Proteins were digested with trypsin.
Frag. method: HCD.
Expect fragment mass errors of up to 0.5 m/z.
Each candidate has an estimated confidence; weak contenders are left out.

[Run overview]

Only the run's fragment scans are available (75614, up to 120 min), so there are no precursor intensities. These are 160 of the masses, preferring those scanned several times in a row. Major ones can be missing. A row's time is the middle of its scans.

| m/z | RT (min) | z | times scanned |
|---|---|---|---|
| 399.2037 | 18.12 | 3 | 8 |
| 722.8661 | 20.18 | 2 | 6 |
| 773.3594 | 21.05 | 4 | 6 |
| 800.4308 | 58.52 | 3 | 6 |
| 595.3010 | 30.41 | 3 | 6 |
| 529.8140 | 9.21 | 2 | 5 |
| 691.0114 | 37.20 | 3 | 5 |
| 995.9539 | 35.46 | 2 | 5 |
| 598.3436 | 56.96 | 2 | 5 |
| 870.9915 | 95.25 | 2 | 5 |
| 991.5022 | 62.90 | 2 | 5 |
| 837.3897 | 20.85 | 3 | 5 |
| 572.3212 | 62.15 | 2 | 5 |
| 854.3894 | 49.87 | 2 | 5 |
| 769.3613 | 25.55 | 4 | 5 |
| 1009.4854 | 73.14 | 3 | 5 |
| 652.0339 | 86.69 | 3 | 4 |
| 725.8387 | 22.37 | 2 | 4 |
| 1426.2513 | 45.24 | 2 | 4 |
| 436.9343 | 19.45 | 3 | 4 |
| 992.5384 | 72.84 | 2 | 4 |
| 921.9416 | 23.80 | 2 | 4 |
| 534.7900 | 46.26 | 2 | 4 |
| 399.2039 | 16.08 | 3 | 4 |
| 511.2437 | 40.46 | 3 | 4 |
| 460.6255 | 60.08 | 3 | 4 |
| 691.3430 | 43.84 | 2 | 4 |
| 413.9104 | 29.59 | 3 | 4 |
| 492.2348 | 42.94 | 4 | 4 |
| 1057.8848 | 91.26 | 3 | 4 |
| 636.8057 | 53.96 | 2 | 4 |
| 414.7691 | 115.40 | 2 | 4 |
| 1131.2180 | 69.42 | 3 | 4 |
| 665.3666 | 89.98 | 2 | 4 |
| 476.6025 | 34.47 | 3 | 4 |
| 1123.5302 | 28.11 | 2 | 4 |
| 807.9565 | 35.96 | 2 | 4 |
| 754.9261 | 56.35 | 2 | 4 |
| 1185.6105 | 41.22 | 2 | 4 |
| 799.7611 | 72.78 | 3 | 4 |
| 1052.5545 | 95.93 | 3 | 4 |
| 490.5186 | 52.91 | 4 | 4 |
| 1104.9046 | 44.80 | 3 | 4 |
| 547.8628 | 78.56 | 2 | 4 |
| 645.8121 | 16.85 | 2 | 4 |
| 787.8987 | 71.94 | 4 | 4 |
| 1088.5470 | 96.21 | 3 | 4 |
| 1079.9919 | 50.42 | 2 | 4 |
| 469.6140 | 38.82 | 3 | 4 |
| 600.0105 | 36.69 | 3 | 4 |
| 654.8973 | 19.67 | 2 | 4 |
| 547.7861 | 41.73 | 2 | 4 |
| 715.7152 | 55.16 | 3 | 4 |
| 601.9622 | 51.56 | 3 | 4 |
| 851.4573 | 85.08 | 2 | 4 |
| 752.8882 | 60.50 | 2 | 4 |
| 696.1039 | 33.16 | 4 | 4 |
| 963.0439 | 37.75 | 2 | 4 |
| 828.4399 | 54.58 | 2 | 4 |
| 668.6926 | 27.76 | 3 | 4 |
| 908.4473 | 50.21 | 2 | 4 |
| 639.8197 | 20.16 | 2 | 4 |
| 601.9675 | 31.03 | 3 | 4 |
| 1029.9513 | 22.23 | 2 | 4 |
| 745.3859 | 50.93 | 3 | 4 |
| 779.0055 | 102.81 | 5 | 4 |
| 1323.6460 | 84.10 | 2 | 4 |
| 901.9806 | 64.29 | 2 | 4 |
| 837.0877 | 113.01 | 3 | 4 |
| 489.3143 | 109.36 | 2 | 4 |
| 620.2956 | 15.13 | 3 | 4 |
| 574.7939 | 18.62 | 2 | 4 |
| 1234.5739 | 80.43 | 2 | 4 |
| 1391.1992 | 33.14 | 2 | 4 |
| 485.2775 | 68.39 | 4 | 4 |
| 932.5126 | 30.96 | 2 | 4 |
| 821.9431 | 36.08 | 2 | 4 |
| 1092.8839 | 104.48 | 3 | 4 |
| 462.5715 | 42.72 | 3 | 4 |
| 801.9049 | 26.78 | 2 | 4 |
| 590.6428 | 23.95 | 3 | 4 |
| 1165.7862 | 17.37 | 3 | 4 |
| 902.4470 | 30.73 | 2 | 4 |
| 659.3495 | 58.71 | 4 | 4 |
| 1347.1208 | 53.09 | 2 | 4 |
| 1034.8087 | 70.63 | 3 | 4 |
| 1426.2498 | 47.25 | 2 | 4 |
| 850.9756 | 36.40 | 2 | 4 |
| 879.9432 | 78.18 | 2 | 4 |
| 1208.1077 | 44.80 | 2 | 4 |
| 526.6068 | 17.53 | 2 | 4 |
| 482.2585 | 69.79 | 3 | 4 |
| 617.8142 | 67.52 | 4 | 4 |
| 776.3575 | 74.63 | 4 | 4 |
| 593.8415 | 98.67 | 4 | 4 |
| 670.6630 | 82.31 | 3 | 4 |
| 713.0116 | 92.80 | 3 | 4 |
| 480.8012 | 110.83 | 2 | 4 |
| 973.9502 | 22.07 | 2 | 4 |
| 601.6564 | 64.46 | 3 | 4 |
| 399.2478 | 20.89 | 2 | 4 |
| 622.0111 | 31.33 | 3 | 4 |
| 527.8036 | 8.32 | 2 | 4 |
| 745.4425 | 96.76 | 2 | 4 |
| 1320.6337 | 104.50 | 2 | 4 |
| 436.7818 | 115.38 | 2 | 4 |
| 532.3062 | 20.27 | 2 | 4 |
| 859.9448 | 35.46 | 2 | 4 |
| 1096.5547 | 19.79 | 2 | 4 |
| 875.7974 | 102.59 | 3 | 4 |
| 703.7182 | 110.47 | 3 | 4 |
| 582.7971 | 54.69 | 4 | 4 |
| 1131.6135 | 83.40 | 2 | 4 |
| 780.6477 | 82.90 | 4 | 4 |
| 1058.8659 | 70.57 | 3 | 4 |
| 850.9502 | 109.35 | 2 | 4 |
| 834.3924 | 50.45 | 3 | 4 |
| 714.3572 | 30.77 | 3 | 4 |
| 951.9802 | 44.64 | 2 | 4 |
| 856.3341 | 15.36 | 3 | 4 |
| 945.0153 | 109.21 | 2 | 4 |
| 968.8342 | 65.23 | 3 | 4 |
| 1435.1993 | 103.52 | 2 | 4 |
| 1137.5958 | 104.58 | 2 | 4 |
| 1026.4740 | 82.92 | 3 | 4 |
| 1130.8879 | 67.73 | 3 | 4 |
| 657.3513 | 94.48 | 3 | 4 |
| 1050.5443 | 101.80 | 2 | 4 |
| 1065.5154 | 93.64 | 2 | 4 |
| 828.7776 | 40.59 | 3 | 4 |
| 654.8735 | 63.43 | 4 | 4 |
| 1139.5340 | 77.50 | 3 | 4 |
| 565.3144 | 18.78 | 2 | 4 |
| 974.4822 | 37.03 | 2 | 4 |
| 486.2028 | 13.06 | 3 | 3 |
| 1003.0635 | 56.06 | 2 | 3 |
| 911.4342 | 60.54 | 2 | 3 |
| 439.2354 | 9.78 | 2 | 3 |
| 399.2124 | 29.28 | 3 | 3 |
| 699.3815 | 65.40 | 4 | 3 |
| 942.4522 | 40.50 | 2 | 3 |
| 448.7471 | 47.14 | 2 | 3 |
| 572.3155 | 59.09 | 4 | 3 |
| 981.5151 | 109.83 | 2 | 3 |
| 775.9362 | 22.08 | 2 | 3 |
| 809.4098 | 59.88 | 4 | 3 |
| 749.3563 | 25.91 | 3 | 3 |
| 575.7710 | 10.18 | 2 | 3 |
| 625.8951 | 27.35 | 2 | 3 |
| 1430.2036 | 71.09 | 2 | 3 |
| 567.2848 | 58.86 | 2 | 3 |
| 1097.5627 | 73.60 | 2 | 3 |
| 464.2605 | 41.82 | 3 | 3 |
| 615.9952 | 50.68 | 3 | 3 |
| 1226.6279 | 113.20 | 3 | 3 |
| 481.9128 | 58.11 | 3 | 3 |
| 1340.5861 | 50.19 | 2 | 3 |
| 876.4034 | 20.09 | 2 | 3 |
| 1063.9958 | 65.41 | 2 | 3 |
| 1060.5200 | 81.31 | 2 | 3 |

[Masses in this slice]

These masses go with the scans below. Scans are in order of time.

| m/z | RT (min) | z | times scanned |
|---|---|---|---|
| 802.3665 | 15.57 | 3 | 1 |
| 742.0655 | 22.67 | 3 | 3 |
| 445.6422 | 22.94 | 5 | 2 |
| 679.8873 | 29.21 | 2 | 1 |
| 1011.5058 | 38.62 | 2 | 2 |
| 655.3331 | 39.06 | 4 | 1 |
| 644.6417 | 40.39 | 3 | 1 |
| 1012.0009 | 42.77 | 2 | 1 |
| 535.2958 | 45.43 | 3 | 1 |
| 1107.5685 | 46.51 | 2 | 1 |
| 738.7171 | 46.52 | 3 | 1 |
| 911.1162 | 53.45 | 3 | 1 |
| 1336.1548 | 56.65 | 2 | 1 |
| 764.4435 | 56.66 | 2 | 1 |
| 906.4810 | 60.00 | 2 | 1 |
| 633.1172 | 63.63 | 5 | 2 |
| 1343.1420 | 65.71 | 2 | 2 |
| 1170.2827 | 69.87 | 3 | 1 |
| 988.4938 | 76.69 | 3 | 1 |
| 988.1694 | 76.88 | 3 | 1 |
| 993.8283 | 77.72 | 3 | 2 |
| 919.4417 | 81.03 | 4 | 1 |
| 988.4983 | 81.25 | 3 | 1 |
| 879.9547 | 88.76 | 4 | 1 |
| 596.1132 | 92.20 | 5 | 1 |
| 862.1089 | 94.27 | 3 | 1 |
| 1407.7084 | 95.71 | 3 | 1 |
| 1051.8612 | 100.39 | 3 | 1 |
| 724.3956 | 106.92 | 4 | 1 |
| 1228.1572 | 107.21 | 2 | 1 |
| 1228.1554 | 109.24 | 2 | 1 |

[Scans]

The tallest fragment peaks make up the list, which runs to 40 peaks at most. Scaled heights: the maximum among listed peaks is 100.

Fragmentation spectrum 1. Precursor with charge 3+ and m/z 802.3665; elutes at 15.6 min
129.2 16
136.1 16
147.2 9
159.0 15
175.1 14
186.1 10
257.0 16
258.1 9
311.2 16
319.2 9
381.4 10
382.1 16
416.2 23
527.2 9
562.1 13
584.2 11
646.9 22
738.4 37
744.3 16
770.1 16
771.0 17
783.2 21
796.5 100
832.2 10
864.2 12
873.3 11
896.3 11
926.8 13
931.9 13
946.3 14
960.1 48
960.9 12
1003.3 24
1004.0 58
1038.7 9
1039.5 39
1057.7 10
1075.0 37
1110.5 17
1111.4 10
Candidates, best first: none found

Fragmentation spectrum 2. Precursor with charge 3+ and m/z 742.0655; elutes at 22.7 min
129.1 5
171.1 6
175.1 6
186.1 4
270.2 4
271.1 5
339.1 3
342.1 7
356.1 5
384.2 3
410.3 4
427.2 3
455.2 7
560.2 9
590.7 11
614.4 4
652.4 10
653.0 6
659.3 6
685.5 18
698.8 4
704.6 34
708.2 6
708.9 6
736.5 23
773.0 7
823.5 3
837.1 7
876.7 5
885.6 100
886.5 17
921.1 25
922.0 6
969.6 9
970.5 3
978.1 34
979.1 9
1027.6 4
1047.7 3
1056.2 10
Candidates, best first: {"IGVNAPKEVSVHREEIYQR": "99%"}
Ion assignments:
129.1 5 unassigned
171.1 6 b2
175.1 6 y1
186.1 4 unassigned
270.2 4 b3
271.1 5 unassigned
339.1 3 unassigned
342.1 7 unassigned
356.1 5 a4
384.2 3 b4
410.3 4 unassigned
427.2 3 a5
455.2 7 b5
560.2 9 unassigned
590.7 11 y14 3+
614.4 4 y15 3+
652.4 10 a7 or y16 3+
653.0 6 unassigned
659.3 6 unassigned
685.5 18 b13-H2O 2+ or y17 3+
698.8 4 unassigned
704.6 34 y18 3+
708.2 6 unassigned
708.9 6 unassigned
736.5 23 unassigned
773.0 7 y12 2+
823.5 3 b15 2+
837.1 7 y13 2+
876.7 5 unassigned
885.6 100 y14 2+
886.5 17 unassigned
921.1 25 y15 2+
922.0 6 unassigned
969.6 9 unassigned
970.5 3 unassigned
978.1 34 y16 2+
979.1 9 unassigned
1027.6 4 y17 2+
1047.7 3 unassigned
1056.2 10 y18 2+

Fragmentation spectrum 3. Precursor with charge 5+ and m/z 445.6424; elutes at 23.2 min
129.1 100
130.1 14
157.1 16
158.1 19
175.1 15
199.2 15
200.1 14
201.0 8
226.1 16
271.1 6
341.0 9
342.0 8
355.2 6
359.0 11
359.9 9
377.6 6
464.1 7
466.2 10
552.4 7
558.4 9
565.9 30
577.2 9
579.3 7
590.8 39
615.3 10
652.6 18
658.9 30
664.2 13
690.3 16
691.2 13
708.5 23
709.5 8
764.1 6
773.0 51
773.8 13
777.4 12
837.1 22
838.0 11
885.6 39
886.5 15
The same neutral mass as scan 2, in a different charge state. Shared peaks include that scan's y1, y12 2+, y13 2+, y14 2+ and y14 3+.
Candidates, best first: {"IGVNAPKEVSVHREEIYQR": "99%"}
Ion assignments:
129.1 100 unassigned
130.1 14 unassigned
157.1 16 y1-H2O
158.1 19 y1-NH3
175.1 15 y1
199.2 15 unassigned
200.1 14 unassigned
201.0 8 unassigned
226.1 16 unassigned
271.1 6 unassigned
341.0 9 b7 2+
342.0 8 unassigned
355.2 6 unassigned
359.0 11 unassigned
359.9 9 unassigned
377.6 6 unassigned
464.1 7 unassigned
466.2 10 y3
552.4 7 b6
558.4 9 y13 3+
565.9 30 y8 2+
577.2 9 unassigned
579.3 7 y4
590.8 39 y14 3+
615.3 10 y9 2+
652.6 18 unassigned
658.9 30 y10 2+
664.2 13 unassigned
690.3 16 y5-H2O
691.2 13 unassigned
708.5 23 y11 2+ or y5
709.5 8 unassigned
764.1 6 y12-H2O 2+
773.0 51 y12 2+
773.8 13 unassigned
777.4 12 unassigned
837.1 22 y13 2+
838.0 11 unassigned
885.6 39 y14 2+
886.5 15 unassigned

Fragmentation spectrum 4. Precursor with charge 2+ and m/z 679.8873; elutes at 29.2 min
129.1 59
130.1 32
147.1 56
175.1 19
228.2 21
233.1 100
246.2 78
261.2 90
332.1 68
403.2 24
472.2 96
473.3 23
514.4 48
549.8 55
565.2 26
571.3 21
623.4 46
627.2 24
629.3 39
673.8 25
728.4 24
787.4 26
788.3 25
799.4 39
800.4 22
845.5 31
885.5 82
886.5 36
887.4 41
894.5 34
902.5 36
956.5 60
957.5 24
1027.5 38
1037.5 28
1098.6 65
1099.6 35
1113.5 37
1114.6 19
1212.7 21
Candidates, best first: {"LFAAAGQ[Deamidated]KVPEVK": "95%"}
Ion assignments:
129.1 59 y1-H2O
130.1 32 unassigned
147.1 56 y1
175.1 19 unassigned
228.2 21 y2-H2O
233.1 100 a2
246.2 78 y2
261.2 90 b2
332.1 68 b3
403.2 24 b4
472.2 96 y4
473.3 23 y4 iso1
514.4 48 y10 2+
549.8 55 y11 2+
565.2 26 unassigned
571.3 21 y5
623.4 46 y12 2+
627.2 24 unassigned
629.3 39 unassigned
673.8 25 unassigned
728.4 24 unassigned
787.4 26 unassigned
788.3 25 unassigned
799.4 39 unassigned
800.4 22 unassigned
845.5 31 unassigned
885.5 82 y8
886.5 36 y8 iso1
887.4 41 b9
894.5 34 unassigned
902.5 36 unassigned
956.5 60 y9
957.5 24 y9 iso1
1027.5 38 y10
1037.5 28 unassigned
1098.6 65 y11
1099.6 35 y11 iso1
1113.5 37 b11
1114.6 19 b11 iso1
1212.7 21 b12

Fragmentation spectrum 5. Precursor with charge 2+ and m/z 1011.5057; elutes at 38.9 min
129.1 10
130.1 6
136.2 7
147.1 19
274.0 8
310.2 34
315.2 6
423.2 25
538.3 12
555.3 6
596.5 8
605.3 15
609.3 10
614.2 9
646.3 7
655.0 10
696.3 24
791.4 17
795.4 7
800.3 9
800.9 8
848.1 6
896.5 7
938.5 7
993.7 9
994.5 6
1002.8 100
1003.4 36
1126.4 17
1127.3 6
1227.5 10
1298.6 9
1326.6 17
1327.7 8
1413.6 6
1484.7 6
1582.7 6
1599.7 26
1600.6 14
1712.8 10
Candidates, best first: {"QWQERGNNLTVSADLYK": "99%"}
Ion assignments:
129.1 10 y1-H2O
130.1 6 unassigned
136.2 7 Y immonium
147.1 19 y1
274.0 8 unassigned
310.2 34 y2
315.2 6 b2
423.2 25 y3
538.3 12 y4
555.3 6 b4-NH3
596.5 8 unassigned
605.3 15 b10-H2O 2+
609.3 10 y5
614.2 9 b10 2+
646.3 7 unassigned
655.0 10 unassigned
696.3 24 y6
791.4 17 b14-H2O 2+
795.4 7 y7
800.3 9 b14 2+
800.9 8 unassigned
848.1 6 unassigned
896.5 7 y8
938.5 7 unassigned
993.7 9 unassigned
994.5 6 unassigned
1002.8 100 precursor-H2O 2+
1003.4 36 precursor-NH3 2+
1126.4 17 b9
1127.3 6 b9 iso1
1227.5 10 b10
1298.6 9 a11
1326.6 17 b11
1327.7 8 b11 iso1
1413.6 6 b12
1484.7 6 b13
1582.7 6 b14-NH3
1599.7 26 b14
1600.6 14 b14 iso1
1712.8 10 b15

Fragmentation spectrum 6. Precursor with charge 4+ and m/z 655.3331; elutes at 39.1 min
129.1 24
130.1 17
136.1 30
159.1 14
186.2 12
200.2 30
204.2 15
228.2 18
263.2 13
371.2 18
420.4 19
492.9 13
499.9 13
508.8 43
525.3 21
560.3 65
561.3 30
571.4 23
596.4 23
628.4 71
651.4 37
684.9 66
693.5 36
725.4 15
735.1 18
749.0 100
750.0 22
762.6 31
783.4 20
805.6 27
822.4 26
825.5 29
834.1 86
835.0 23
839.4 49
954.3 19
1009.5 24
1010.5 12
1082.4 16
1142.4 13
Candidates, best first: {"VRNNEFN[Deamidated]HENLQLGINEAHALGK": "35%", "VRNN[Deamidated]EFNHENLQLGINEAHALGK": "25%", "VRN[Deamidated]NEFNHENLQLGINEAHALGK": "20%", "VRNNEFNHEN[Deamidated]LQLGINEAHALGK": "5%"}
Ion assignments (first sequence):
129.1 24 unassigned
130.1 17 unassigned
136.1 30 unassigned
159.1 14 y3 2+
186.2 12 unassigned
200.2 30 unassigned
204.2 15 y2
228.2 18 a2
263.2 13 y5 2+
371.2 18 y4-NH3
420.4 19 y8 2+
492.9 13 unassigned
499.9 13 b12 3+
508.8 43 unassigned
525.3 21 y5
560.3 65 unassigned
561.3 30 unassigned
571.4 23 b9 2+
596.4 23 y6
628.4 71 b10 2+
651.4 37 unassigned
684.9 66 b11 2+
693.5 36 unassigned
725.4 15 y7
735.1 18 unassigned
749.0 100 b12 2+
750.0 22 unassigned
762.6 31 unassigned
783.4 20 unassigned
805.6 27 b13 2+
822.4 26 y8-NH3
825.5 29 unassigned
834.1 86 b14 2+
835.0 23 unassigned
839.4 49 y8
954.3 19 unassigned
1009.5 24 y10
1010.5 12 y10 iso1
1082.4 16 unassigned
1142.4 13 unassigned

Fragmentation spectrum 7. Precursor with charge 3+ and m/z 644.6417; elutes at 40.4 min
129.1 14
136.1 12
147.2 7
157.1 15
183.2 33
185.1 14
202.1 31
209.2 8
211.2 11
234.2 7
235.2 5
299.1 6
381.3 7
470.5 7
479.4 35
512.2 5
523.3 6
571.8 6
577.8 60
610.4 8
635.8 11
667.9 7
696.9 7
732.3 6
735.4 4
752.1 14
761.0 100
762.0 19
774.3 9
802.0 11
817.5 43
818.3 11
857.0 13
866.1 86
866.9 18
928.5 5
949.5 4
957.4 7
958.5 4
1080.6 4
Candidates, best first: {"SNPLGEDFDYRKEFSK": "99%"}
Ion assignments:
129.1 14 y1-H2O
136.1 12 Y immonium
147.2 7 y1
157.1 15 unassigned
183.2 33 unassigned
185.1 14 b2-NH3
202.1 31 b2
209.2 8 unassigned
211.2 11 unassigned
234.2 7 y2
235.2 5 unassigned
299.1 6 b3
381.3 7 y3
470.5 7 unassigned
479.4 35 b9-H2O 2+ or y7 2+
512.2 5 unassigned
523.3 6 unassigned
571.8 6 unassigned
577.8 60 y14 3+
610.4 8 y9 2+
635.8 11 unassigned
667.9 7 y10 2+
696.9 7 unassigned
732.3 6 y11 2+
735.4 4 unassigned
752.1 14 y12-H2O 2+
761.0 100 y12 2+
762.0 19 unassigned
774.3 9 unassigned
802.0 11 unassigned
817.5 43 y13 2+
818.3 11 unassigned
857.0 13 y14-H2O 2+
866.1 86 y14 2+
866.9 18 unassigned
928.5 5 unassigned
949.5 4 unassigned
957.4 7 unassigned
958.5 4 unassigned
1080.6 4 unassigned

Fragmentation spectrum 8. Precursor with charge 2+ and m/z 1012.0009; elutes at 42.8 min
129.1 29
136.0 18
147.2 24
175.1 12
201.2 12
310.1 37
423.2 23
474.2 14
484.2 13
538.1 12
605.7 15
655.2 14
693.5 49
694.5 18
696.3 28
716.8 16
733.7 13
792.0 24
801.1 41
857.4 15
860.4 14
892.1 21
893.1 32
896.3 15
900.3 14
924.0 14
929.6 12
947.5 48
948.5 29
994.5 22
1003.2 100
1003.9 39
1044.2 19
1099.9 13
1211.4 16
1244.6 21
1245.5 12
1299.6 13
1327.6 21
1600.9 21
Relative to scan 5, the neutral mass is about 0.99 Da heavier. Recurring here: scan 5's y1, y2, y3, y4, y6 and y8.
Candidates, best first: {"Q[Deamidated]WQERGNNLTVSADLYK": "65%", "QWQERGN[Deamidated]NLTVSADLYK": "25%", "QWQ[Deamidated]ERGNNLTVSADLYK": "5%"}
Ion assignments (first sequence):
129.1 29 y1-H2O
136.0 18 Y immonium
147.2 24 y1
175.1 12 unassigned
201.2 12 unassigned
310.1 37 y2
423.2 23 y3
474.2 14 unassigned
484.2 13 unassigned
538.1 12 y4
605.7 15 unassigned
655.2 14 unassigned
693.5 49 unassigned
694.5 18 unassigned
696.3 28 y6
716.8 16 y13-H2O 2+
733.7 13 unassigned
792.0 24 unassigned
801.1 41 b14 2+
857.4 15 b15 2+
860.4 14 unassigned
892.1 21 unassigned
893.1 32 unassigned
896.3 15 y8
900.3 14 b7
924.0 14 unassigned
929.6 12 unassigned
947.5 48 y16 2+
948.5 29 unassigned
994.5 22 unassigned
1003.2 100 precursor-H2O 2+
1003.9 39 precursor-NH3 2+
1044.2 19 unassigned
1099.9 13 unassigned
1211.4 16 b10-NH3
1244.6 21 unassigned
1245.5 12 unassigned
1299.6 13 a11
1327.6 21 b11
1600.9 21 b14

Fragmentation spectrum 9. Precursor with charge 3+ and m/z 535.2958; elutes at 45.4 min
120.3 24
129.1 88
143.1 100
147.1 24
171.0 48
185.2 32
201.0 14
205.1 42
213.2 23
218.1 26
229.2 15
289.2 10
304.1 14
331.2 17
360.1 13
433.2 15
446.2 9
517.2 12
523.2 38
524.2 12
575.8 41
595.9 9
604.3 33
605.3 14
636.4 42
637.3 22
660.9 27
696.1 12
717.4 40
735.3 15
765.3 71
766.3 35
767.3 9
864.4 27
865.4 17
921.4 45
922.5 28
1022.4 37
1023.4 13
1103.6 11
Candidates, best first: {"GLLGIKGTEMSADIAK": "99%"}
Ion assignments:
120.3 24 unassigned
129.1 88 y1-H2O
143.1 100 a2
147.1 24 y1
171.0 48 b2
185.2 32 unassigned
201.0 14 y2-NH3
205.1 42 unassigned
213.2 23 unassigned
218.1 26 y2
229.2 15 unassigned
289.2 10 unassigned
304.1 14 unassigned
331.2 17 y3
360.1 13 unassigned
433.2 15 y8 2+
446.2 9 y4
517.2 12 y5
523.2 38 unassigned
524.2 12 unassigned
575.8 41 y11 2+
595.9 9 unassigned
604.3 33 y6
605.3 14 y6 iso1
636.4 42 unassigned
637.3 22 unassigned
660.9 27 y13 2+
696.1 12 unassigned
717.4 40 y14 2+
735.3 15 y7
765.3 71 unassigned
766.3 35 unassigned
767.3 9 unassigned
864.4 27 y8
865.4 17 y8 iso1
921.4 45 unassigned
922.5 28 unassigned
1022.4 37 y10
1023.4 13 y10 iso1
1103.6 11 unassigned

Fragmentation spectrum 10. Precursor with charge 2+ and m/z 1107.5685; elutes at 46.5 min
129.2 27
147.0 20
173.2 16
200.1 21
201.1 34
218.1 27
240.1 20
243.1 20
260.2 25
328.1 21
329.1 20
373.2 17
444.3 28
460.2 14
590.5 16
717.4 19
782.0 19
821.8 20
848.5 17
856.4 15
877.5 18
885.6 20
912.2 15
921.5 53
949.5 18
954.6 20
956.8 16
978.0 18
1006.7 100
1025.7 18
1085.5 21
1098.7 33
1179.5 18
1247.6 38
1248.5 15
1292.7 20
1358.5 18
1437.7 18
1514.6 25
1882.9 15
Candidates, best first: {"SDNPSITRDVSGEGVQQALLK": "99%"}
Ion assignments:
129.2 27 y1-H2O
147.0 20 y1
173.2 16 unassigned
200.1 21 unassigned
201.1 34 unassigned
218.1 27 unassigned
240.1 20 unassigned
243.1 20 y2-NH3
260.2 25 y2
328.1 21 unassigned
329.1 20 unassigned
373.2 17 y3
444.3 28 y4
460.2 14 unassigned
590.5 16 unassigned
717.4 19 unassigned
782.0 19 unassigned
821.8 20 b16 2+
848.5 17 y16-H2O 2+
856.4 15 y8
877.5 18 unassigned
885.6 20 unassigned
912.2 15 unassigned
921.5 53 b18 2+
949.5 18 y18 2+
954.6 20 unassigned
956.8 16 unassigned
978.0 18 b19 2+
1006.7 100 y19 2+
1025.7 18 b20-H2O 2+ or y10-NH3
1085.5 21 b10
1098.7 33 precursor-H2O 2+
1179.5 18 unassigned
1247.6 38 unassigned
1248.5 15 unassigned
1292.7 20 unassigned
1358.5 18 b13
1437.7 18 unassigned
1514.6 25 b15
1882.9 15 unassigned

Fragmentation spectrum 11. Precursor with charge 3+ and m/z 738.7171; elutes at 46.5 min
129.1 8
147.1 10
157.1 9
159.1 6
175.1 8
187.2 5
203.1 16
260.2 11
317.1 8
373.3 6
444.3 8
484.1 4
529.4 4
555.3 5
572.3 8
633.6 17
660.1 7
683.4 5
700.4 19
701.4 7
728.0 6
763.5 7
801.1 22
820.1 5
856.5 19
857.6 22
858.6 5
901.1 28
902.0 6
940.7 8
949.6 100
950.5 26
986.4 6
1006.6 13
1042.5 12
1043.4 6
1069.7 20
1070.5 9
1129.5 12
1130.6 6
The same neutral mass as scan 10, in a different charge state and at about the same time. The peaks in common include that scan's y1, y2, y3, y4, y8, y18 2+ and y19 2+.
Candidates, best first: {"SDNPSITRDVSGEGVQQALLK": "99%"}
Ion assignments:
129.1 8 y1-H2O
147.1 10 y1
157.1 9 unassigned
159.1 6 b3 2+
175.1 8 a2
187.2 5 y3 2+
203.1 16 b2
260.2 11 y2
317.1 8 b3
373.3 6 y3
444.3 8 y4
484.1 4 b5-NH3
529.4 4 unassigned
555.3 5 y5-NH3
572.3 8 y5
633.6 17 y18 3+
660.1 7 unassigned
683.4 5 y6-NH3
700.4 19 y6
701.4 7 y6 iso1
728.0 6 unassigned
763.5 7 unassigned
801.1 22 y15 2+
820.1 5 unassigned
856.5 19 y8
857.6 22 y16 2+
858.6 5 unassigned
901.1 28 y17 2+
902.0 6 unassigned
940.7 8 y18-H2O 2+
949.6 100 y18 2+
950.5 26 unassigned
986.4 6 b9
1006.6 13 y19 2+
1042.5 12 y10
1043.4 6 y10 iso1
1069.7 20 unassigned
1070.5 9 unassigned
1129.5 12 y11
1130.6 6 y11 iso1

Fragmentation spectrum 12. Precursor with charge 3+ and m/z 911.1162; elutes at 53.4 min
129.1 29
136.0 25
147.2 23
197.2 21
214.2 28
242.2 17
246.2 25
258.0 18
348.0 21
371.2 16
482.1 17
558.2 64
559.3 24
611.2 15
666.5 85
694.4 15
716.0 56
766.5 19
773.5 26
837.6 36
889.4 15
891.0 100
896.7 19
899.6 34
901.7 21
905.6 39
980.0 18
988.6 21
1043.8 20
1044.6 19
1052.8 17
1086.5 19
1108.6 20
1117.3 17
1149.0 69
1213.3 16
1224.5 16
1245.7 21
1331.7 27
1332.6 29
Candidates, best first: {"QLEQEQMK[Carbamyl]QDVPSFRPGDTVEVK": "85%"}
Ion assignments:
129.1 29 y1-H2O
136.0 25 unassigned
147.2 23 y1
197.2 21 unassigned
214.2 28 a2
242.2 17 b2
246.2 25 y2
258.0 18 unassigned
348.0 21 unassigned
371.2 16 b3
482.1 17 b4-NH3
558.2 64 unassigned
559.3 24 unassigned
611.2 15 b5-NH3
666.5 85 y12 2+
694.4 15 unassigned
716.0 56 y13 2+
766.5 19 unassigned
773.5 26 y14 2+
837.6 36 y15 2+
889.4 15 unassigned
891.0 100 unassigned
896.7 19 unassigned
899.6 34 unassigned
901.7 21 unassigned
905.6 39 unassigned
980.0 18 unassigned
988.6 21 y17 2+
1043.8 20 y18-H2O 2+
1044.6 19 unassigned
1052.8 17 y18 2+
1086.5 19 unassigned
1108.6 20 unassigned
1117.3 17 y19 2+
1149.0 69 unassigned
1213.3 16 unassigned
1224.5 16 unassigned
1245.7 21 y21 2+
1331.7 27 y12
1332.6 29 unassigned

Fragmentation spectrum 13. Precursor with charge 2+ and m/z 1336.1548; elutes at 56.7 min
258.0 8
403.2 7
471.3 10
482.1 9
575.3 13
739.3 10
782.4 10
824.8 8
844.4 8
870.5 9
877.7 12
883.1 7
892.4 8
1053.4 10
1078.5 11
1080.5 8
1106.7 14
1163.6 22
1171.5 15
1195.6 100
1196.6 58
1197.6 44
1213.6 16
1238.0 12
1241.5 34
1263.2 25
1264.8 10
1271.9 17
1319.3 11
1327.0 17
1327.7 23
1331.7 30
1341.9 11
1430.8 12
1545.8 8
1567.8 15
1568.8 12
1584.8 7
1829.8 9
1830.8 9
Candidates, best first: {"[Gln->pyro-Glu]-QLEQEQMKQDVPSFRPGDTVEVK": "90%"}
Ion assignments:
258.0 8 unassigned
403.2 7 unassigned
471.3 10 unassigned
482.1 9 b4
575.3 13 y5
739.3 10 b6
782.4 10 unassigned
824.8 8 unassigned
844.4 8 y8
870.5 9 b7
877.7 12 unassigned
883.1 7 unassigned
892.4 8 y16-H2O 2+
1053.4 10 unassigned
1078.5 11 unassigned
1080.5 8 unassigned
1106.7 14 unassigned
1163.6 22 unassigned
1171.5 15 unassigned
1195.6 100 unassigned
1196.6 58 unassigned
1197.6 44 unassigned
1213.6 16 a10
1238.0 12 unassigned
1241.5 34 b10
1263.2 25 b22 2+
1264.8 10 unassigned
1271.9 17 unassigned
1319.3 11 unassigned
1327.0 17 precursor-H2O 2+
1327.7 23 unassigned
1331.7 30 y12
1341.9 11 unassigned
1430.8 12 y13
1545.8 8 y14
1567.8 15 unassigned
1568.8 12 unassigned
1584.8 7 unassigned
1829.8 9 unassigned
1830.8 9 unassigned

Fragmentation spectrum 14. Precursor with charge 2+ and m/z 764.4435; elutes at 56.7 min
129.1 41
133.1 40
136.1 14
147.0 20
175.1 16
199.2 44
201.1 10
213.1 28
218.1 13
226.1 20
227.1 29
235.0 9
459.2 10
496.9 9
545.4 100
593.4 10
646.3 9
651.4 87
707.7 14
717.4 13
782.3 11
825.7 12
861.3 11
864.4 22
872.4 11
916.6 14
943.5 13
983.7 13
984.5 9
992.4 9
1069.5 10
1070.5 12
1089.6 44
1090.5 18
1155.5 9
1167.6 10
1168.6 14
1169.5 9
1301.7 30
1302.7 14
Candidates, best first: {"ILPDPKFGSELLAK": "99%"}
Ion assignments:
129.1 41 y1-H2O
133.1 40 unassigned
136.1 14 unassigned
147.0 20 y1
175.1 16 unassigned
199.2 44 a2
201.1 10 y2-NH3
213.1 28 unassigned
218.1 13 y2
226.1 20 unassigned
227.1 29 b2
235.0 9 unassigned
459.2 10 unassigned
496.9 9 y9 2+
545.4 100 y10 2+
593.4 10 unassigned
646.3 9 b6-H2O
651.4 87 y12 2+
707.7 14 unassigned
717.4 13 y7
782.3 11 unassigned
825.7 12 unassigned
861.3 11 unassigned
864.4 22 y8
872.4 11 unassigned
916.6 14 unassigned
943.5 13 unassigned
983.7 13 unassigned
984.5 9 unassigned
992.4 9 y9
1069.5 10 unassigned
1070.5 12 unassigned
1089.6 44 y10
1090.5 18 y10 iso1
1155.5 9 unassigned
1167.6 10 unassigned
1168.6 14 unassigned
1169.5 9 unassigned
1301.7 30 y12
1302.7 14 y12 iso1

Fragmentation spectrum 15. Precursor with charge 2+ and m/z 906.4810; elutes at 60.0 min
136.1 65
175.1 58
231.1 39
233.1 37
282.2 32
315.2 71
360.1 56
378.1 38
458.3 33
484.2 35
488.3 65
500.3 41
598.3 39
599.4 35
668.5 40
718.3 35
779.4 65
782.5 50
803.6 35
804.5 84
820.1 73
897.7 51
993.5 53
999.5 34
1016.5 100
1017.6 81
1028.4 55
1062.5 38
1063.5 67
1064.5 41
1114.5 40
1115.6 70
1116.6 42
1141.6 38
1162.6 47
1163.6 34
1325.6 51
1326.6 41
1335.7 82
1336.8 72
Candidates, best first: {"FTEVGYVGKEVDSIIR": "90%"}
Ion assignments:
136.1 65 Y immonium
175.1 58 y1
231.1 39 b2-H2O
233.1 37 unassigned
282.2 32 unassigned
315.2 71 unassigned
360.1 56 b3-H2O
378.1 38 b3
458.3 33 unassigned
484.2 35 unassigned
488.3 65 y4
500.3 41 unassigned
598.3 39 unassigned
599.4 35 unassigned
668.5 40 y12 2+
718.3 35 y13 2+
779.4 65 unassigned
782.5 50 y14 2+
803.6 35 unassigned
804.5 84 unassigned
820.1 73 unassigned
897.7 51 precursor-H2O 2+
993.5 53 unassigned
999.5 34 unassigned
1016.5 100 y9
1017.6 81 y9 iso1
1028.4 55 unassigned
1062.5 38 unassigned
1063.5 67 unassigned
1064.5 41 unassigned
1114.5 40 unassigned
1115.6 70 y10
1116.6 42 y10 iso1
1141.6 38 unassigned
1162.6 47 unassigned
1163.6 34 unassigned
1325.6 51 unassigned
1326.6 41 unassigned
1335.7 82 y12
1336.8 72 y12 iso1

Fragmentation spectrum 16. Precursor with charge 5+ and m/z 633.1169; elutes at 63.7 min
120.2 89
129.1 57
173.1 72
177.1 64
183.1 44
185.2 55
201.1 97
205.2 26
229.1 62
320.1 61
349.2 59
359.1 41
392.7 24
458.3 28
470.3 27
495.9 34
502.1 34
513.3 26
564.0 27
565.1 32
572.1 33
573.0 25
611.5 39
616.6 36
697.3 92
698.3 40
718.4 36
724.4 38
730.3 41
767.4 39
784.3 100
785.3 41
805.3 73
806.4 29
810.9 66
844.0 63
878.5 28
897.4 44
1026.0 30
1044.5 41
Candidates, best first: {"EAGFDLVELHSAHGYLLHQFLSPSSNHR": "90%"}
Ion assignments:
120.2 89 F immonium
129.1 57 unassigned
173.1 72 a2
177.1 64 unassigned
183.1 44 b2-H2O
185.2 55 unassigned
201.1 97 b2
205.2 26 unassigned
229.1 62 unassigned
320.1 61 unassigned
349.2 59 y6 2+
359.1 41 unassigned
392.7 24 y7 2+
458.3 28 unassigned
470.3 27 unassigned
495.9 34 unassigned
502.1 34 unassigned
513.3 26 y4
564.0 27 unassigned
565.1 32 unassigned
572.1 33 unassigned
573.0 25 unassigned
611.5 39 unassigned
616.6 36 unassigned
697.3 92 y6
698.3 40 y6 iso1
718.4 36 unassigned
724.4 38 unassigned
730.3 41 y19 3+
767.4 39 unassigned
784.3 100 y7
785.3 41 y7 iso1
805.3 73 unassigned
806.4 29 unassigned
810.9 66 y21 3+
844.0 63 y22 3+
878.5 28 y15 2+
897.4 44 y8
1026.0 30 y18 2+
1044.5 41 y9

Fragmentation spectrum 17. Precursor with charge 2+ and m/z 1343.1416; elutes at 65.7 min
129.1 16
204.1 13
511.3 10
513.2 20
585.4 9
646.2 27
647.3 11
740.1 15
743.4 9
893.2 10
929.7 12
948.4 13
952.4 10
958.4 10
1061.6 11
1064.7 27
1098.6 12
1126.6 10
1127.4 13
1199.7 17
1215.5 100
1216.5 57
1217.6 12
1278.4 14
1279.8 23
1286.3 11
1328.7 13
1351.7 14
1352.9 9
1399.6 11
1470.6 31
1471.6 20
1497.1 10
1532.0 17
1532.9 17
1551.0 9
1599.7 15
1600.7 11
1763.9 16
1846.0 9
Candidates, best first: {"[Gln->pyro-Glu]-QLTESSEEAKEAAIPGLNEDEVASGK": "90%"}
Ion assignments:
129.1 16 y1-H2O
204.1 13 y2
511.3 10 unassigned
513.2 20 unassigned
585.4 9 unassigned
646.2 27 unassigned
647.3 11 unassigned
740.1 15 unassigned
743.4 9 unassigned
893.2 10 unassigned
929.7 12 unassigned
948.4 13 y9
952.4 10 unassigned
958.4 10 b9
1061.6 11 y10
1064.7 27 unassigned
1098.6 12 unassigned
1126.6 10 unassigned
1127.4 13 unassigned
1199.7 17 unassigned
1215.5 100 y12 or b11
1216.5 57 unassigned
1217.6 12 unassigned
1278.4 14 unassigned
1279.8 23 unassigned
1286.3 11 unassigned
1328.7 13 y13
1351.7 14 unassigned
1352.9 9 unassigned
1399.6 11 y14
1470.6 31 y15 or b14
1471.6 20 unassigned
1497.1 10 unassigned
1532.0 17 unassigned
1532.9 17 unassigned
1551.0 9 unassigned
1599.7 15 y16
1600.7 11 y16 iso1
1763.9 16 unassigned
1846.0 9 unassigned

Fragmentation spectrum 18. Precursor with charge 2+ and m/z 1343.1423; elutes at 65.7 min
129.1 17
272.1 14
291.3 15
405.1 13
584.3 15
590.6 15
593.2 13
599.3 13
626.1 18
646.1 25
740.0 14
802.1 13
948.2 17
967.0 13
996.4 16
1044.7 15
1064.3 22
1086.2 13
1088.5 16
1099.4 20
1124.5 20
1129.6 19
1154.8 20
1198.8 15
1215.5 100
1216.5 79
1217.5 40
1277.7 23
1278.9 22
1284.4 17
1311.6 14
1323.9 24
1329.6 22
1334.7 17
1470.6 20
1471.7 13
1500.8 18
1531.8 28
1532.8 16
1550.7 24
Candidates, best first: {"[Gln->pyro-Glu]-QLTESSEEAKEAAIPGLNEDEVASGK": "60%"}
Ion assignments:
129.1 17 y1-H2O
272.1 14 unassigned
291.3 15 unassigned
405.1 13 unassigned
584.3 15 unassigned
590.6 15 unassigned
593.2 13 unassigned
599.3 13 unassigned
626.1 18 unassigned
646.1 25 unassigned
740.0 14 unassigned
802.1 13 unassigned
948.2 17 y9
967.0 13 unassigned
996.4 16 unassigned
1044.7 15 unassigned
1064.3 22 unassigned
1086.2 13 unassigned
1088.5 16 unassigned
1099.4 20 unassigned
1124.5 20 unassigned
1129.6 19 unassigned
1154.8 20 unassigned
1198.8 15 unassigned
1215.5 100 y12 or b11
1216.5 79 unassigned
1217.5 40 unassigned
1277.7 23 unassigned
1278.9 22 unassigned
1284.4 17 unassigned
1311.6 14 y13-NH3
1323.9 24 unassigned
1329.6 22 a13
1334.7 17 unassigned
1470.6 20 y15 or b14
1471.7 13 unassigned
1500.8 18 unassigned
1531.8 28 unassigned
1532.8 16 unassigned
1550.7 24 b15-NH3

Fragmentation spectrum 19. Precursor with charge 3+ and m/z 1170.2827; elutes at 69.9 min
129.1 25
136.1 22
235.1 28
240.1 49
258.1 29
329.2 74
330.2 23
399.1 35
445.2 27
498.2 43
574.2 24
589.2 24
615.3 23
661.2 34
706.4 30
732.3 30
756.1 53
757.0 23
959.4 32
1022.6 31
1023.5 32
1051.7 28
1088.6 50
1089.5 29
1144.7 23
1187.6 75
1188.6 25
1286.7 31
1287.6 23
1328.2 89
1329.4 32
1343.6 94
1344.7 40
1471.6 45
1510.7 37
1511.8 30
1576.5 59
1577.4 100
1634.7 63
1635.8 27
Candidates, best first: {"LSGVPEGDVPGLVKGNTYLTPQQQTAELTGPVNK with an M+1 precursor": "40%", "LSGVPEGDVPGLVKGNTYLTPQQQ[Deamidated]TAELTGPVNK": "5%", "LSGVPEGDVPGLVKGNTYLTPQQ[Deamidated]QTAELTGPVNK": "5%"}
Ion assignments (first sequence):
129.1 25 y1-H2O
136.1 22 Y immonium
235.1 28 unassigned
240.1 49 b3-H2O
258.1 29 b3
329.2 74 unassigned
330.2 23 unassigned
399.1 35 unassigned
445.2 27 unassigned
498.2 43 unassigned
574.2 24 unassigned
589.2 24 unassigned
615.3 23 y6
661.2 34 unassigned
706.4 30 unassigned
732.3 30 unassigned
756.1 53 y14 2+
757.0 23 unassigned
959.4 32 unassigned
1022.6 31 unassigned
1023.5 32 unassigned
1051.7 28 unassigned
1088.6 50 unassigned
1089.5 29 unassigned
1144.7 23 y21 2+
1187.6 75 unassigned
1188.6 25 unassigned
1286.7 31 unassigned
1287.6 23 unassigned
1328.2 89 unassigned
1329.4 32 unassigned
1343.6 94 unassigned
1344.7 40 unassigned
1471.6 45 unassigned
1510.7 37 y14
1511.8 30 y14 iso1
1576.5 59 y30 2+
1577.4 100 unassigned
1634.7 63 unassigned
1635.8 27 unassigned

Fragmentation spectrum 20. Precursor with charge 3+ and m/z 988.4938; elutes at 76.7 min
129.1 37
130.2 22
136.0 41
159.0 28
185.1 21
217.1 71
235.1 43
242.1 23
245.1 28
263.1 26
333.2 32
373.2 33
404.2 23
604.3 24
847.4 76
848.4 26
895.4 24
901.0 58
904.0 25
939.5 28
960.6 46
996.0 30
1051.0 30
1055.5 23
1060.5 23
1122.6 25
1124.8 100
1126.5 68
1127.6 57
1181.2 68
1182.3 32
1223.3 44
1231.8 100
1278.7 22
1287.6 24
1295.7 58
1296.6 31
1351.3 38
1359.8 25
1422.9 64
Candidates, best first: {"MLQQTIEQALLEQGRITEKTNQNFE with an M+1 precursor": "40%", "MLQQ[Deamidated]TIEQALLEQGRITEKTNQNFE": "25%", "MLQQTIEQ[Deamidated]ALLEQGRITEKTNQNFE": "20%"}
Ion assignments (first sequence):
129.1 37 unassigned
130.2 22 unassigned
136.0 41 unassigned
159.0 28 unassigned
185.1 21 unassigned
217.1 71 a2
235.1 43 unassigned
242.1 23 unassigned
245.1 28 b2
263.1 26 unassigned
333.2 32 unassigned
373.2 33 b3
404.2 23 unassigned
604.3 24 unassigned
847.4 76 y14 2+
848.4 26 unassigned
895.4 24 y15-NH3 2+ or y15-H2O 2+
901.0 58 unassigned
904.0 25 y15 2+
939.5 28 b24 3+
960.6 46 y16 2+
996.0 30 y17 2+
1051.0 30 unassigned
1055.5 23 unassigned
1060.5 23 y18 2+
1122.6 25 unassigned
1124.8 100 y19 2+
1126.5 68 unassigned
1127.6 57 unassigned
1181.2 68 y20 2+
1182.3 32 unassigned
1223.3 44 unassigned
1231.8 100 y21 2+
1278.7 22 unassigned
1287.6 24 unassigned
1295.7 58 y22 2+
1296.6 31 unassigned
1351.3 38 unassigned
1359.8 25 y23 2+
1422.9 64 unassigned

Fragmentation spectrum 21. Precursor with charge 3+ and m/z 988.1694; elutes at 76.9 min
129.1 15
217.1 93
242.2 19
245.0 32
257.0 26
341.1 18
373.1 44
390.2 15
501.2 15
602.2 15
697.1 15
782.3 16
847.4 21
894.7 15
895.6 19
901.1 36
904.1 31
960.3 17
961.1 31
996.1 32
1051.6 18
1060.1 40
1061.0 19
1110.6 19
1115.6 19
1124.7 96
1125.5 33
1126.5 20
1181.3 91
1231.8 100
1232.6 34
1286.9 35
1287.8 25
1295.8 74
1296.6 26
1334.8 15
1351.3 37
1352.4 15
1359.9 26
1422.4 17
Candidates, best first: {"MLQQTIEQALLEQGRITEKTNQNFE": "99%"}
Ion assignments:
129.1 15 unassigned
217.1 93 a2
242.2 19 unassigned
245.0 32 b2
257.0 26 unassigned
341.1 18 unassigned
373.1 44 b3
390.2 15 unassigned
501.2 15 b4
602.2 15 b5
697.1 15 unassigned
782.3 16 unassigned
847.4 21 y14 2+
894.7 15 unassigned
895.6 19 unassigned
901.1 36 unassigned
904.1 31 y15 2+
960.3 17 y16 2+
961.1 31 unassigned
996.1 32 y17 2+
1051.6 18 unassigned
1060.1 40 y18 2+
1061.0 19 unassigned
1110.6 19 y9
1115.6 19 y19-H2O 2+
1124.7 96 y19 2+
1125.5 33 unassigned
1126.5 20 unassigned
1181.3 91 y20 2+
1231.8 100 y21 2+
1232.6 34 unassigned
1286.9 35 unassigned
1287.8 25 unassigned
1295.8 74 y22 2+
1296.6 26 unassigned
1334.8 15 b23 2+
1351.3 37 unassigned
1352.4 15 unassigned
1359.9 26 y23 2+
1422.4 17 unassigned

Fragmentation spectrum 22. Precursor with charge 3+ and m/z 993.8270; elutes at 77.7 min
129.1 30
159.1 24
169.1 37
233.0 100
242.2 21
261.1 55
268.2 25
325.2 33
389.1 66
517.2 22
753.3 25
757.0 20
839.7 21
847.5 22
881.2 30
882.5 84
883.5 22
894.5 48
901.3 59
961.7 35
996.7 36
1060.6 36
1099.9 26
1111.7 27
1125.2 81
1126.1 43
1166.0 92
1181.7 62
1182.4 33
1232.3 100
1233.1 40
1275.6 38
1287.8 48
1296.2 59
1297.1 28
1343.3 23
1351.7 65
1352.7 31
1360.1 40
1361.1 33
Candidates, best first: {"M[Oxidation]LQQTIEQALLEQGRITEKTN[Deamidated]QNFE": "40%", "M[Oxidation]LQQTIEQALLEQGRITEKTNQN[Deamidated]FE": "30%", "M[Oxidation]LQQTIEQALLEQGRITEKTNQ[Deamidated]NFE": "20%"}
Ion assignments (first sequence):
129.1 30 unassigned
159.1 24 unassigned
169.1 37 unassigned
233.0 100 a2
242.2 21 unassigned
261.1 55 b2
268.2 25 unassigned
325.2 33 unassigned
389.1 66 b3
517.2 22 b4
753.3 25 y6
757.0 20 unassigned
839.7 21 unassigned
847.5 22 unassigned
881.2 30 y7
882.5 84 unassigned
883.5 22 unassigned
894.5 48 unassigned
901.3 59 unassigned
961.7 35 unassigned
996.7 36 y17 2+
1060.6 36 y18 2+
1099.9 26 unassigned
1111.7 27 y9
1125.2 81 y19 2+
1126.1 43 unassigned
1166.0 92 unassigned
1181.7 62 y20 2+
1182.4 33 unassigned
1232.3 100 y21 2+
1233.1 40 unassigned
1275.6 38 unassigned
1287.8 48 unassigned
1296.2 59 y22 2+
1297.1 28 unassigned
1343.3 23 b23 2+
1351.7 65 unassigned
1352.7 31 unassigned
1360.1 40 y23 2+
1361.1 33 unassigned

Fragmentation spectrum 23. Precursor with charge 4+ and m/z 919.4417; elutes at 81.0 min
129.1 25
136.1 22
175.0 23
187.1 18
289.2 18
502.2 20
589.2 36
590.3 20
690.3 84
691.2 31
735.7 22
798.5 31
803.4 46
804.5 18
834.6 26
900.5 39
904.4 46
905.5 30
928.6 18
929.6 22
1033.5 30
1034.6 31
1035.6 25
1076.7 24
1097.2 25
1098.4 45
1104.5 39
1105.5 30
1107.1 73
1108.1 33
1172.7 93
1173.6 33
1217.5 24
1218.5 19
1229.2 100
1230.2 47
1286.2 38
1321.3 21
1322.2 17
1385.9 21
Candidates, best first: {"AKGGGDETFVQGRYEGFGPN[Deamidated]GSMIIAETLTSNVNR with an M+1 precursor": "85%"}
Ion assignments:
129.1 25 b3 2+
136.1 22 Y immonium
175.0 23 y1
187.1 18 unassigned
289.2 18 y2
502.2 20 y4
589.2 36 y5
590.3 20 unassigned
690.3 84 y6
691.2 31 y6 iso1
735.7 22 unassigned
798.5 31 b15 2+
803.4 46 y7
804.5 18 y7 iso1
834.6 26 unassigned
900.5 39 b17 2+
904.4 46 y8
905.5 30 y8 iso1
928.6 18 unassigned
929.6 22 unassigned
1033.5 30 y9
1034.6 31 unassigned
1035.6 25 unassigned
1076.7 24 unassigned
1097.2 25 unassigned
1098.4 45 b22-H2O 2+ or b22-NH3 2+
1104.5 39 y10
1105.5 30 y10 iso1
1107.1 73 b22 2+
1108.1 33 unassigned
1172.7 93 b23 2+
1173.6 33 unassigned
1217.5 24 y11
1218.5 19 y11 iso1
1229.2 100 b24 2+
1230.2 47 unassigned
1286.2 38 unassigned
1321.3 21 b26 2+
1322.2 17 unassigned
1385.9 21 b27 2+

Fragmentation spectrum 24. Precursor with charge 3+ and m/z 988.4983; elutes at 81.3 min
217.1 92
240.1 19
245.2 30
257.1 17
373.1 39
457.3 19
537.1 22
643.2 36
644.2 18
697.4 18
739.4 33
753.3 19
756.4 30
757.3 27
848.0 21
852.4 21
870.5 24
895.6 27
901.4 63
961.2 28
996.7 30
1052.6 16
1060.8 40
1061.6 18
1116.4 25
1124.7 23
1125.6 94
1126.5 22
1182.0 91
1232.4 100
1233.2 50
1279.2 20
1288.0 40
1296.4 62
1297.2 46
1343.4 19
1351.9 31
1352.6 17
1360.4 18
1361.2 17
Candidates, best first: {"MLQQTIEQALLEQGRITEKTN[Deamidated]QNFE": "25%", "MLQQTIEQALLEQGRITEKTNQN[Deamidated]FE": "5%"}
Ion assignments (first sequence):
217.1 92 a2
240.1 19 unassigned
245.2 30 b2
257.1 17 unassigned
373.1 39 b3
457.3 19 unassigned
537.1 22 y4
643.2 36 unassigned
644.2 18 unassigned
697.4 18 b6-H2O
739.4 33 unassigned
753.3 19 y6
756.4 30 unassigned
757.3 27 unassigned
848.0 21 y14 2+
852.4 21 unassigned
870.5 24 b15 2+
895.6 27 y15-H2O 2+
901.4 63 unassigned
961.2 28 y16 2+
996.7 30 y17 2+
1052.6 16 unassigned
1060.8 40 y18 2+
1061.6 18 unassigned
1116.4 25 y19-NH3 2+ or y19-H2O 2+
1124.7 23 y19 2+
1125.6 94 unassigned
1126.5 22 unassigned
1182.0 91 y20 2+
1232.4 100 y21 2+
1233.2 50 unassigned
1279.2 20 unassigned
1288.0 40 unassigned
1296.4 62 y22 2+
1297.2 46 unassigned
1343.4 19 unassigned
1351.9 31 unassigned
1352.6 17 unassigned
1360.4 18 y23 2+
1361.2 17 unassigned

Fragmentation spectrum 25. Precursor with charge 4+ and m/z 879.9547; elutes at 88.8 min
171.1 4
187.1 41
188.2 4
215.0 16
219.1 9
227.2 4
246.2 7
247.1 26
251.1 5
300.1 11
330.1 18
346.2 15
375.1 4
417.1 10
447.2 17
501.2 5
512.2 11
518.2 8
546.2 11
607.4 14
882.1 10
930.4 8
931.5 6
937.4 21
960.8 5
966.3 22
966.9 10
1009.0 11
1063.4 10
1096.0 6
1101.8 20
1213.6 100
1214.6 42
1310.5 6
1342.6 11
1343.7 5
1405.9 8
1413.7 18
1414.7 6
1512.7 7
Candidates, best first: {"TLDYQSPLTTTRYTLPELLDNSQQLIHEAR": "90%"}
Ion assignments:
171.1 4 unassigned
187.1 41 a2
188.2 4 unassigned
215.0 16 b2
219.1 9 unassigned
227.2 4 unassigned
246.2 7 y2
247.1 26 b4 2+
251.1 5 unassigned
300.1 11 unassigned
330.1 18 b3
346.2 15 unassigned
375.1 4 y3
417.1 10 unassigned
447.2 17 unassigned
501.2 5 unassigned
512.2 11 y4
518.2 8 unassigned
546.2 11 unassigned
607.4 14 y5-H2O
882.1 10 y15 2+
930.4 8 unassigned
931.5 6 unassigned
937.4 21 y24 3+
960.8 5 unassigned
966.3 22 y25 3+
966.9 10 unassigned
1009.0 11 y26 3+
1063.4 10 y27 3+ or y9-H2O
1096.0 6 unassigned
1101.8 20 y28 3+
1213.6 100 unassigned
1214.6 42 unassigned
1310.5 6 y11
1342.6 11 unassigned
1343.7 5 unassigned
1405.9 8 unassigned
1413.7 18 unassigned
1414.7 6 unassigned
1512.7 7 unassigned

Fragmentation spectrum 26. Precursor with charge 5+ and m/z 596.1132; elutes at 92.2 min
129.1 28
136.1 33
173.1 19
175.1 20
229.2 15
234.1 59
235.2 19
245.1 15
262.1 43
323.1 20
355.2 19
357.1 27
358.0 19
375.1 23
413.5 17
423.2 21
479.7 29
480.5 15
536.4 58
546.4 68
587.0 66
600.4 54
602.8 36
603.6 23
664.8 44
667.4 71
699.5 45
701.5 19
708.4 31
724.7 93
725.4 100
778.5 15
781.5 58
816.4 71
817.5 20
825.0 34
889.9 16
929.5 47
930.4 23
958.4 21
Candidates, best first: {"ANHPRPGDIIQESLDELNVSLREFAR": "99%"}
Ion assignments:
129.1 28 unassigned
136.1 33 unassigned
173.1 19 unassigned
175.1 20 y1
229.2 15 y2-NH3
234.1 59 unassigned
235.2 19 unassigned
245.1 15 unassigned
262.1 43 unassigned
323.1 20 b3
355.2 19 unassigned
357.1 27 unassigned
358.0 19 unassigned
375.1 23 y3-H2O
413.5 17 unassigned
423.2 21 b8 2+
479.7 29 b9 2+
480.5 15 unassigned
536.4 58 b10 2+
546.4 68 y9 2+
587.0 66 unassigned
600.4 54 b11 2+
602.8 36 unassigned
603.6 23 unassigned
664.8 44 b12 2+
667.4 71 y11 2+ or b18 3+
699.5 45 b13-H2O 2+
701.5 19 unassigned
708.4 31 b13 2+
724.7 93 unassigned
725.4 100 unassigned
778.5 15 unassigned
781.5 58 y13 2+
816.4 71 unassigned
817.5 20 unassigned
825.0 34 y14 2+
889.9 16 y15 2+
929.5 47 unassigned
930.4 23 unassigned
958.4 21 b9

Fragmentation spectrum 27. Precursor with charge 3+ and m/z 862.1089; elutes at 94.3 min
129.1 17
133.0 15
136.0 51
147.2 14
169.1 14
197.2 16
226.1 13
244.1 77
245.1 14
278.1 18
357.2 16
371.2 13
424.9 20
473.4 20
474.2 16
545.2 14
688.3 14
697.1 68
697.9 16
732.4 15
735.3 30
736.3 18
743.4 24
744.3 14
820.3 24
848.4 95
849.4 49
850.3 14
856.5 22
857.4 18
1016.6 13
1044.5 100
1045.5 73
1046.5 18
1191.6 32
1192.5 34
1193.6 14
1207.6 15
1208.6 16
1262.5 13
Candidates, best first: {"RTISYNLPVYNAFGMIEQ[Deamidated]EIPK": "50%", "RTISYN[Deamidated]LPVYNAFGMIEQEIPK": "30%"}
Ion assignments (first sequence):
129.1 17 a1 or y1-H2O
133.0 15 unassigned
136.0 51 Y immonium
147.2 14 y1
169.1 14 unassigned
197.2 16 unassigned
226.1 13 y2-H2O
244.1 77 y2
245.1 14 unassigned
278.1 18 unassigned
357.2 16 y3
371.2 13 b3
424.9 20 b7 2+
473.4 20 b8 2+
474.2 16 unassigned
545.2 14 unassigned
688.3 14 b12-NH3 2+ or b12-H2O 2+
697.1 68 b12 2+
697.9 16 unassigned
732.4 15 unassigned
735.3 30 b6
736.3 18 b6 iso1
743.4 24 unassigned
744.3 14 y6
820.3 24 y14 2+
848.4 95 b7
849.4 49 b7 iso1
850.3 14 unassigned
856.5 22 unassigned
857.4 18 y7
1016.6 13 a9
1044.5 100 b9
1045.5 73 y9
1046.5 18 y9 iso1
1191.6 32 unassigned
1192.5 34 y10
1193.6 14 y10 iso1
1207.6 15 b10
1208.6 16 unassigned
1262.5 13 unassigned

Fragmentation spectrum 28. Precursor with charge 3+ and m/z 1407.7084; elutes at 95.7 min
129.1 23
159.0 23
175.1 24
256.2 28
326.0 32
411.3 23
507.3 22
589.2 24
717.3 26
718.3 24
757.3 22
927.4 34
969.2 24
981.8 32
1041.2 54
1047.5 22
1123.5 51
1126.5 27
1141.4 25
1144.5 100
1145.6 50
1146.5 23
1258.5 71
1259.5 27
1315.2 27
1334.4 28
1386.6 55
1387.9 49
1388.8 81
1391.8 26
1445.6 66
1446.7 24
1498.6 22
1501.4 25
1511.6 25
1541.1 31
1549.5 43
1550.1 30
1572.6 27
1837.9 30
Candidates, best first: {"SAPVPVTTQQNPPGAPPNVVWQTPLAWQNPSGWQNQTAR with an M+1 precursor": "75%", "SAPVPVTTQQNPPGAPPN[Deamidated]VVWQTPLAWQNPSGWQNQTAR": "5%"}
Ion assignments (first sequence):
129.1 23 unassigned
159.0 23 unassigned
175.1 24 y1
256.2 28 b3
326.0 32 unassigned
411.3 23 unassigned
507.3 22 unassigned
589.2 24 y5
717.3 26 y6
718.3 24 unassigned
757.3 22 unassigned
927.4 34 b19 2+ or y16 2+
969.2 24 unassigned
981.8 32 unassigned
1041.2 54 unassigned
1047.5 22 y9
1123.5 51 b11
1126.5 27 unassigned
1141.4 25 unassigned
1144.5 100 y10
1145.6 50 y10 iso1
1146.5 23 unassigned
1258.5 71 y11
1259.5 27 y11 iso1
1315.2 27 unassigned
1334.4 28 unassigned
1386.6 55 y12
1387.9 49 y24 2+
1388.8 81 unassigned
1391.8 26 unassigned
1445.6 66 b15
1446.7 24 b15 iso1
1498.6 22 unassigned
1501.4 25 unassigned
1511.6 25 unassigned
1541.1 31 unassigned
1549.5 43 y28 2+
1550.1 30 unassigned
1572.6 27 y13
1837.9 30 unassigned

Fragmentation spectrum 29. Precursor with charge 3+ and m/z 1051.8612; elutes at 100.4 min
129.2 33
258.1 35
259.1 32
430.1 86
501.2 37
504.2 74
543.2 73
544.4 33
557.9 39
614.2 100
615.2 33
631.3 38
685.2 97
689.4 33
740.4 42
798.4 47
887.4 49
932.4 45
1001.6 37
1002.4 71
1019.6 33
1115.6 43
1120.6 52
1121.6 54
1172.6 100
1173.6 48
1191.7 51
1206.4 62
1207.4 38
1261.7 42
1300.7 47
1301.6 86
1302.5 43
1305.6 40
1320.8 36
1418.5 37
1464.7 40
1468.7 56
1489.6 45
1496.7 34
Candidates, best first: none found

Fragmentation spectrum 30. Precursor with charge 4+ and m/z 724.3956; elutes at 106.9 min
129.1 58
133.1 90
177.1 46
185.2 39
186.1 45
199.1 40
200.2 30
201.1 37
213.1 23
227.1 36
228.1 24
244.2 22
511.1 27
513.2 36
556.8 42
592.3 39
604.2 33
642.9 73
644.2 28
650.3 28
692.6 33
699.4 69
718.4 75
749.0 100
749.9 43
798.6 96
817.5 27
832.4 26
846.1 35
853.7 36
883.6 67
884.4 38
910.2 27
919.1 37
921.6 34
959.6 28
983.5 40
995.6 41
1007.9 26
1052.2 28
Candidates, best first: {"VGEVANLM[Oxidation]VEAGLVVLTAFISPHRAER": "90%"}
Ion assignments:
129.1 58 a2
133.1 90 unassigned
177.1 46 unassigned
185.2 39 unassigned
186.1 45 unassigned
199.1 40 unassigned
200.2 30 unassigned
201.1 37 unassigned
213.1 23 unassigned
227.1 36 unassigned
228.1 24 unassigned
244.2 22 unassigned
511.1 27 unassigned
513.2 36 unassigned
556.8 42 y9 2+
592.3 39 y10 2+
604.2 33 unassigned
642.9 73 y11 2+
644.2 28 unassigned
650.3 28 b13 2+ or y5-H2O
692.6 33 unassigned
699.4 69 unassigned
718.4 75 unassigned
749.0 100 y13 2+
749.9 43 unassigned
798.6 96 y14 2+
817.5 27 unassigned
832.4 26 unassigned
846.1 35 unassigned
853.7 36 unassigned
883.6 67 y16 2+
884.4 38 unassigned
910.2 27 y17-H2O 2+
919.1 37 y17 2+
921.6 34 unassigned
959.6 28 unassigned
983.5 40 y18 2+
995.6 41 unassigned
1007.9 26 unassigned
1052.2 28 unassigned

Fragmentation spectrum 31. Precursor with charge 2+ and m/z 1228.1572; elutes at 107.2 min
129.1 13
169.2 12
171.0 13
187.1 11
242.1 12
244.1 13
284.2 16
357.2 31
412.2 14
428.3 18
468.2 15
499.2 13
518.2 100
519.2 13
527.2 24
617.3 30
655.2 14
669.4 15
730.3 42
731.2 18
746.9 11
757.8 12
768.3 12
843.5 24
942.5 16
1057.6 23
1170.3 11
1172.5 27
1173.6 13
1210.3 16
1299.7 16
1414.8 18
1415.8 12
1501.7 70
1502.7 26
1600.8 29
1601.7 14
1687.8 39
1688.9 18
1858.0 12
Candidates, best first: no reliable match

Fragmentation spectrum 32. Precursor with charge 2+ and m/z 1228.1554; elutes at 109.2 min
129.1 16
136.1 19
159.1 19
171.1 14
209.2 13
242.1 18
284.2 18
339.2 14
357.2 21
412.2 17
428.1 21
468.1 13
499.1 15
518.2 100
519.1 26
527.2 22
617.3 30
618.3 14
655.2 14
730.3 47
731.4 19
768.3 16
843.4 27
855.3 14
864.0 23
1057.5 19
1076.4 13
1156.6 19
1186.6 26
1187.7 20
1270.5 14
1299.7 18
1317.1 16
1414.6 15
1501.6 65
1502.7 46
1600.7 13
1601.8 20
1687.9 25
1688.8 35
Candidates, best first: no reliable match

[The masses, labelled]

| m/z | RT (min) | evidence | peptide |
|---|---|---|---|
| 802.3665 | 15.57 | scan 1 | unassigned |
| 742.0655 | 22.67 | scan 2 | IGVNAPKEVSVHREEIYQR |
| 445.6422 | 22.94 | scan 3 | IGVNAPKEVSVHREEIYQR |
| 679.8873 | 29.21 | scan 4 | LFAAAGQ[Deamidated]KVPEVK |
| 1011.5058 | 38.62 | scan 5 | QWQERGNNLTVSADLYK |
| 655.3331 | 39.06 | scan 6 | VRNNEFN[Deamidated]HENLQLGINEAHALGK (site uncertain) |
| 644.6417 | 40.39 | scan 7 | SNPLGEDFDYRKEFSK |
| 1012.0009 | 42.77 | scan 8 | Q[Deamidated]WQERGNNLTVSADLYK (site uncertain) |
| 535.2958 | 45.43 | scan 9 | GLLGIKGTEMSADIAK |
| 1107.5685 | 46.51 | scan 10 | SDNPSITRDVSGEGVQQALLK |
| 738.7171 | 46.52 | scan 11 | SDNPSITRDVSGEGVQQALLK |
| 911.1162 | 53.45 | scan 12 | QLEQEQMK[Carbamyl]QDVPSFRPGDTVEVK |
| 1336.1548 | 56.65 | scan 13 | [Gln->pyro-Glu]-QLEQEQMKQDVPSFRPGDTVEVK |
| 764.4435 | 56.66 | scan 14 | ILPDPKFGSELLAK |
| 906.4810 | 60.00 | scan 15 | FTEVGYVGKEVDSIIR |
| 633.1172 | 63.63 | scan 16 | EAGFDLVELHSAHGYLLHQFLSPSSNHR |
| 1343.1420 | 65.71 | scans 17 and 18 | [Gln->pyro-Glu]-QLTESSEEAKEAAIPGLNEDEVASGK |
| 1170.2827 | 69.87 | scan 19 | LSGVPEGDVPGLVKGNTYLTPQQQTAELTGPVNK with an M+1 precursor (only a guess) |
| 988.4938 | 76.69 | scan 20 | MLQQTIEQALLEQGRITEKTNQNFE with an M+1 precursor (modification uncertain) |
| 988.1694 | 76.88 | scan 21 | MLQQTIEQALLEQGRITEKTNQNFE |
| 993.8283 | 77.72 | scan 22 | M[Oxidation]LQQTIEQALLEQGRITEKTN[Deamidated]QNFE (site uncertain) |
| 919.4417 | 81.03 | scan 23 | AKGGGDETFVQGRYEGFGPN[Deamidated]GSMIIAETLTSNVNR with an M+1 precursor |
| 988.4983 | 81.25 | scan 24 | MLQQTIEQALLEQGRITEKTN[Deamidated]QNFE (only a guess) |
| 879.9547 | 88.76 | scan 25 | TLDYQSPLTTTRYTLPELLDNSQQLIHEAR |
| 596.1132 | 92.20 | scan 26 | ANHPRPGDIIQESLDELNVSLREFAR |
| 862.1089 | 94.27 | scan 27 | RTISYNLPVYNAFGMIEQ[Deamidated]EIPK (only a guess) |
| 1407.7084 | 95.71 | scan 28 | SAPVPVTTQQNPPGAPPNVVWQTPLAWQNPSGWQNQTAR with an M+1 precursor (uncertain) |
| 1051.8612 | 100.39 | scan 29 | unassigned |
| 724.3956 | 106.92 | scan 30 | VGEVANLM[Oxidation]VEAGLVVLTAFISPHRAER |
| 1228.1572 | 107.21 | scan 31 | unassigned |
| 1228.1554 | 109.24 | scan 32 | unassigned |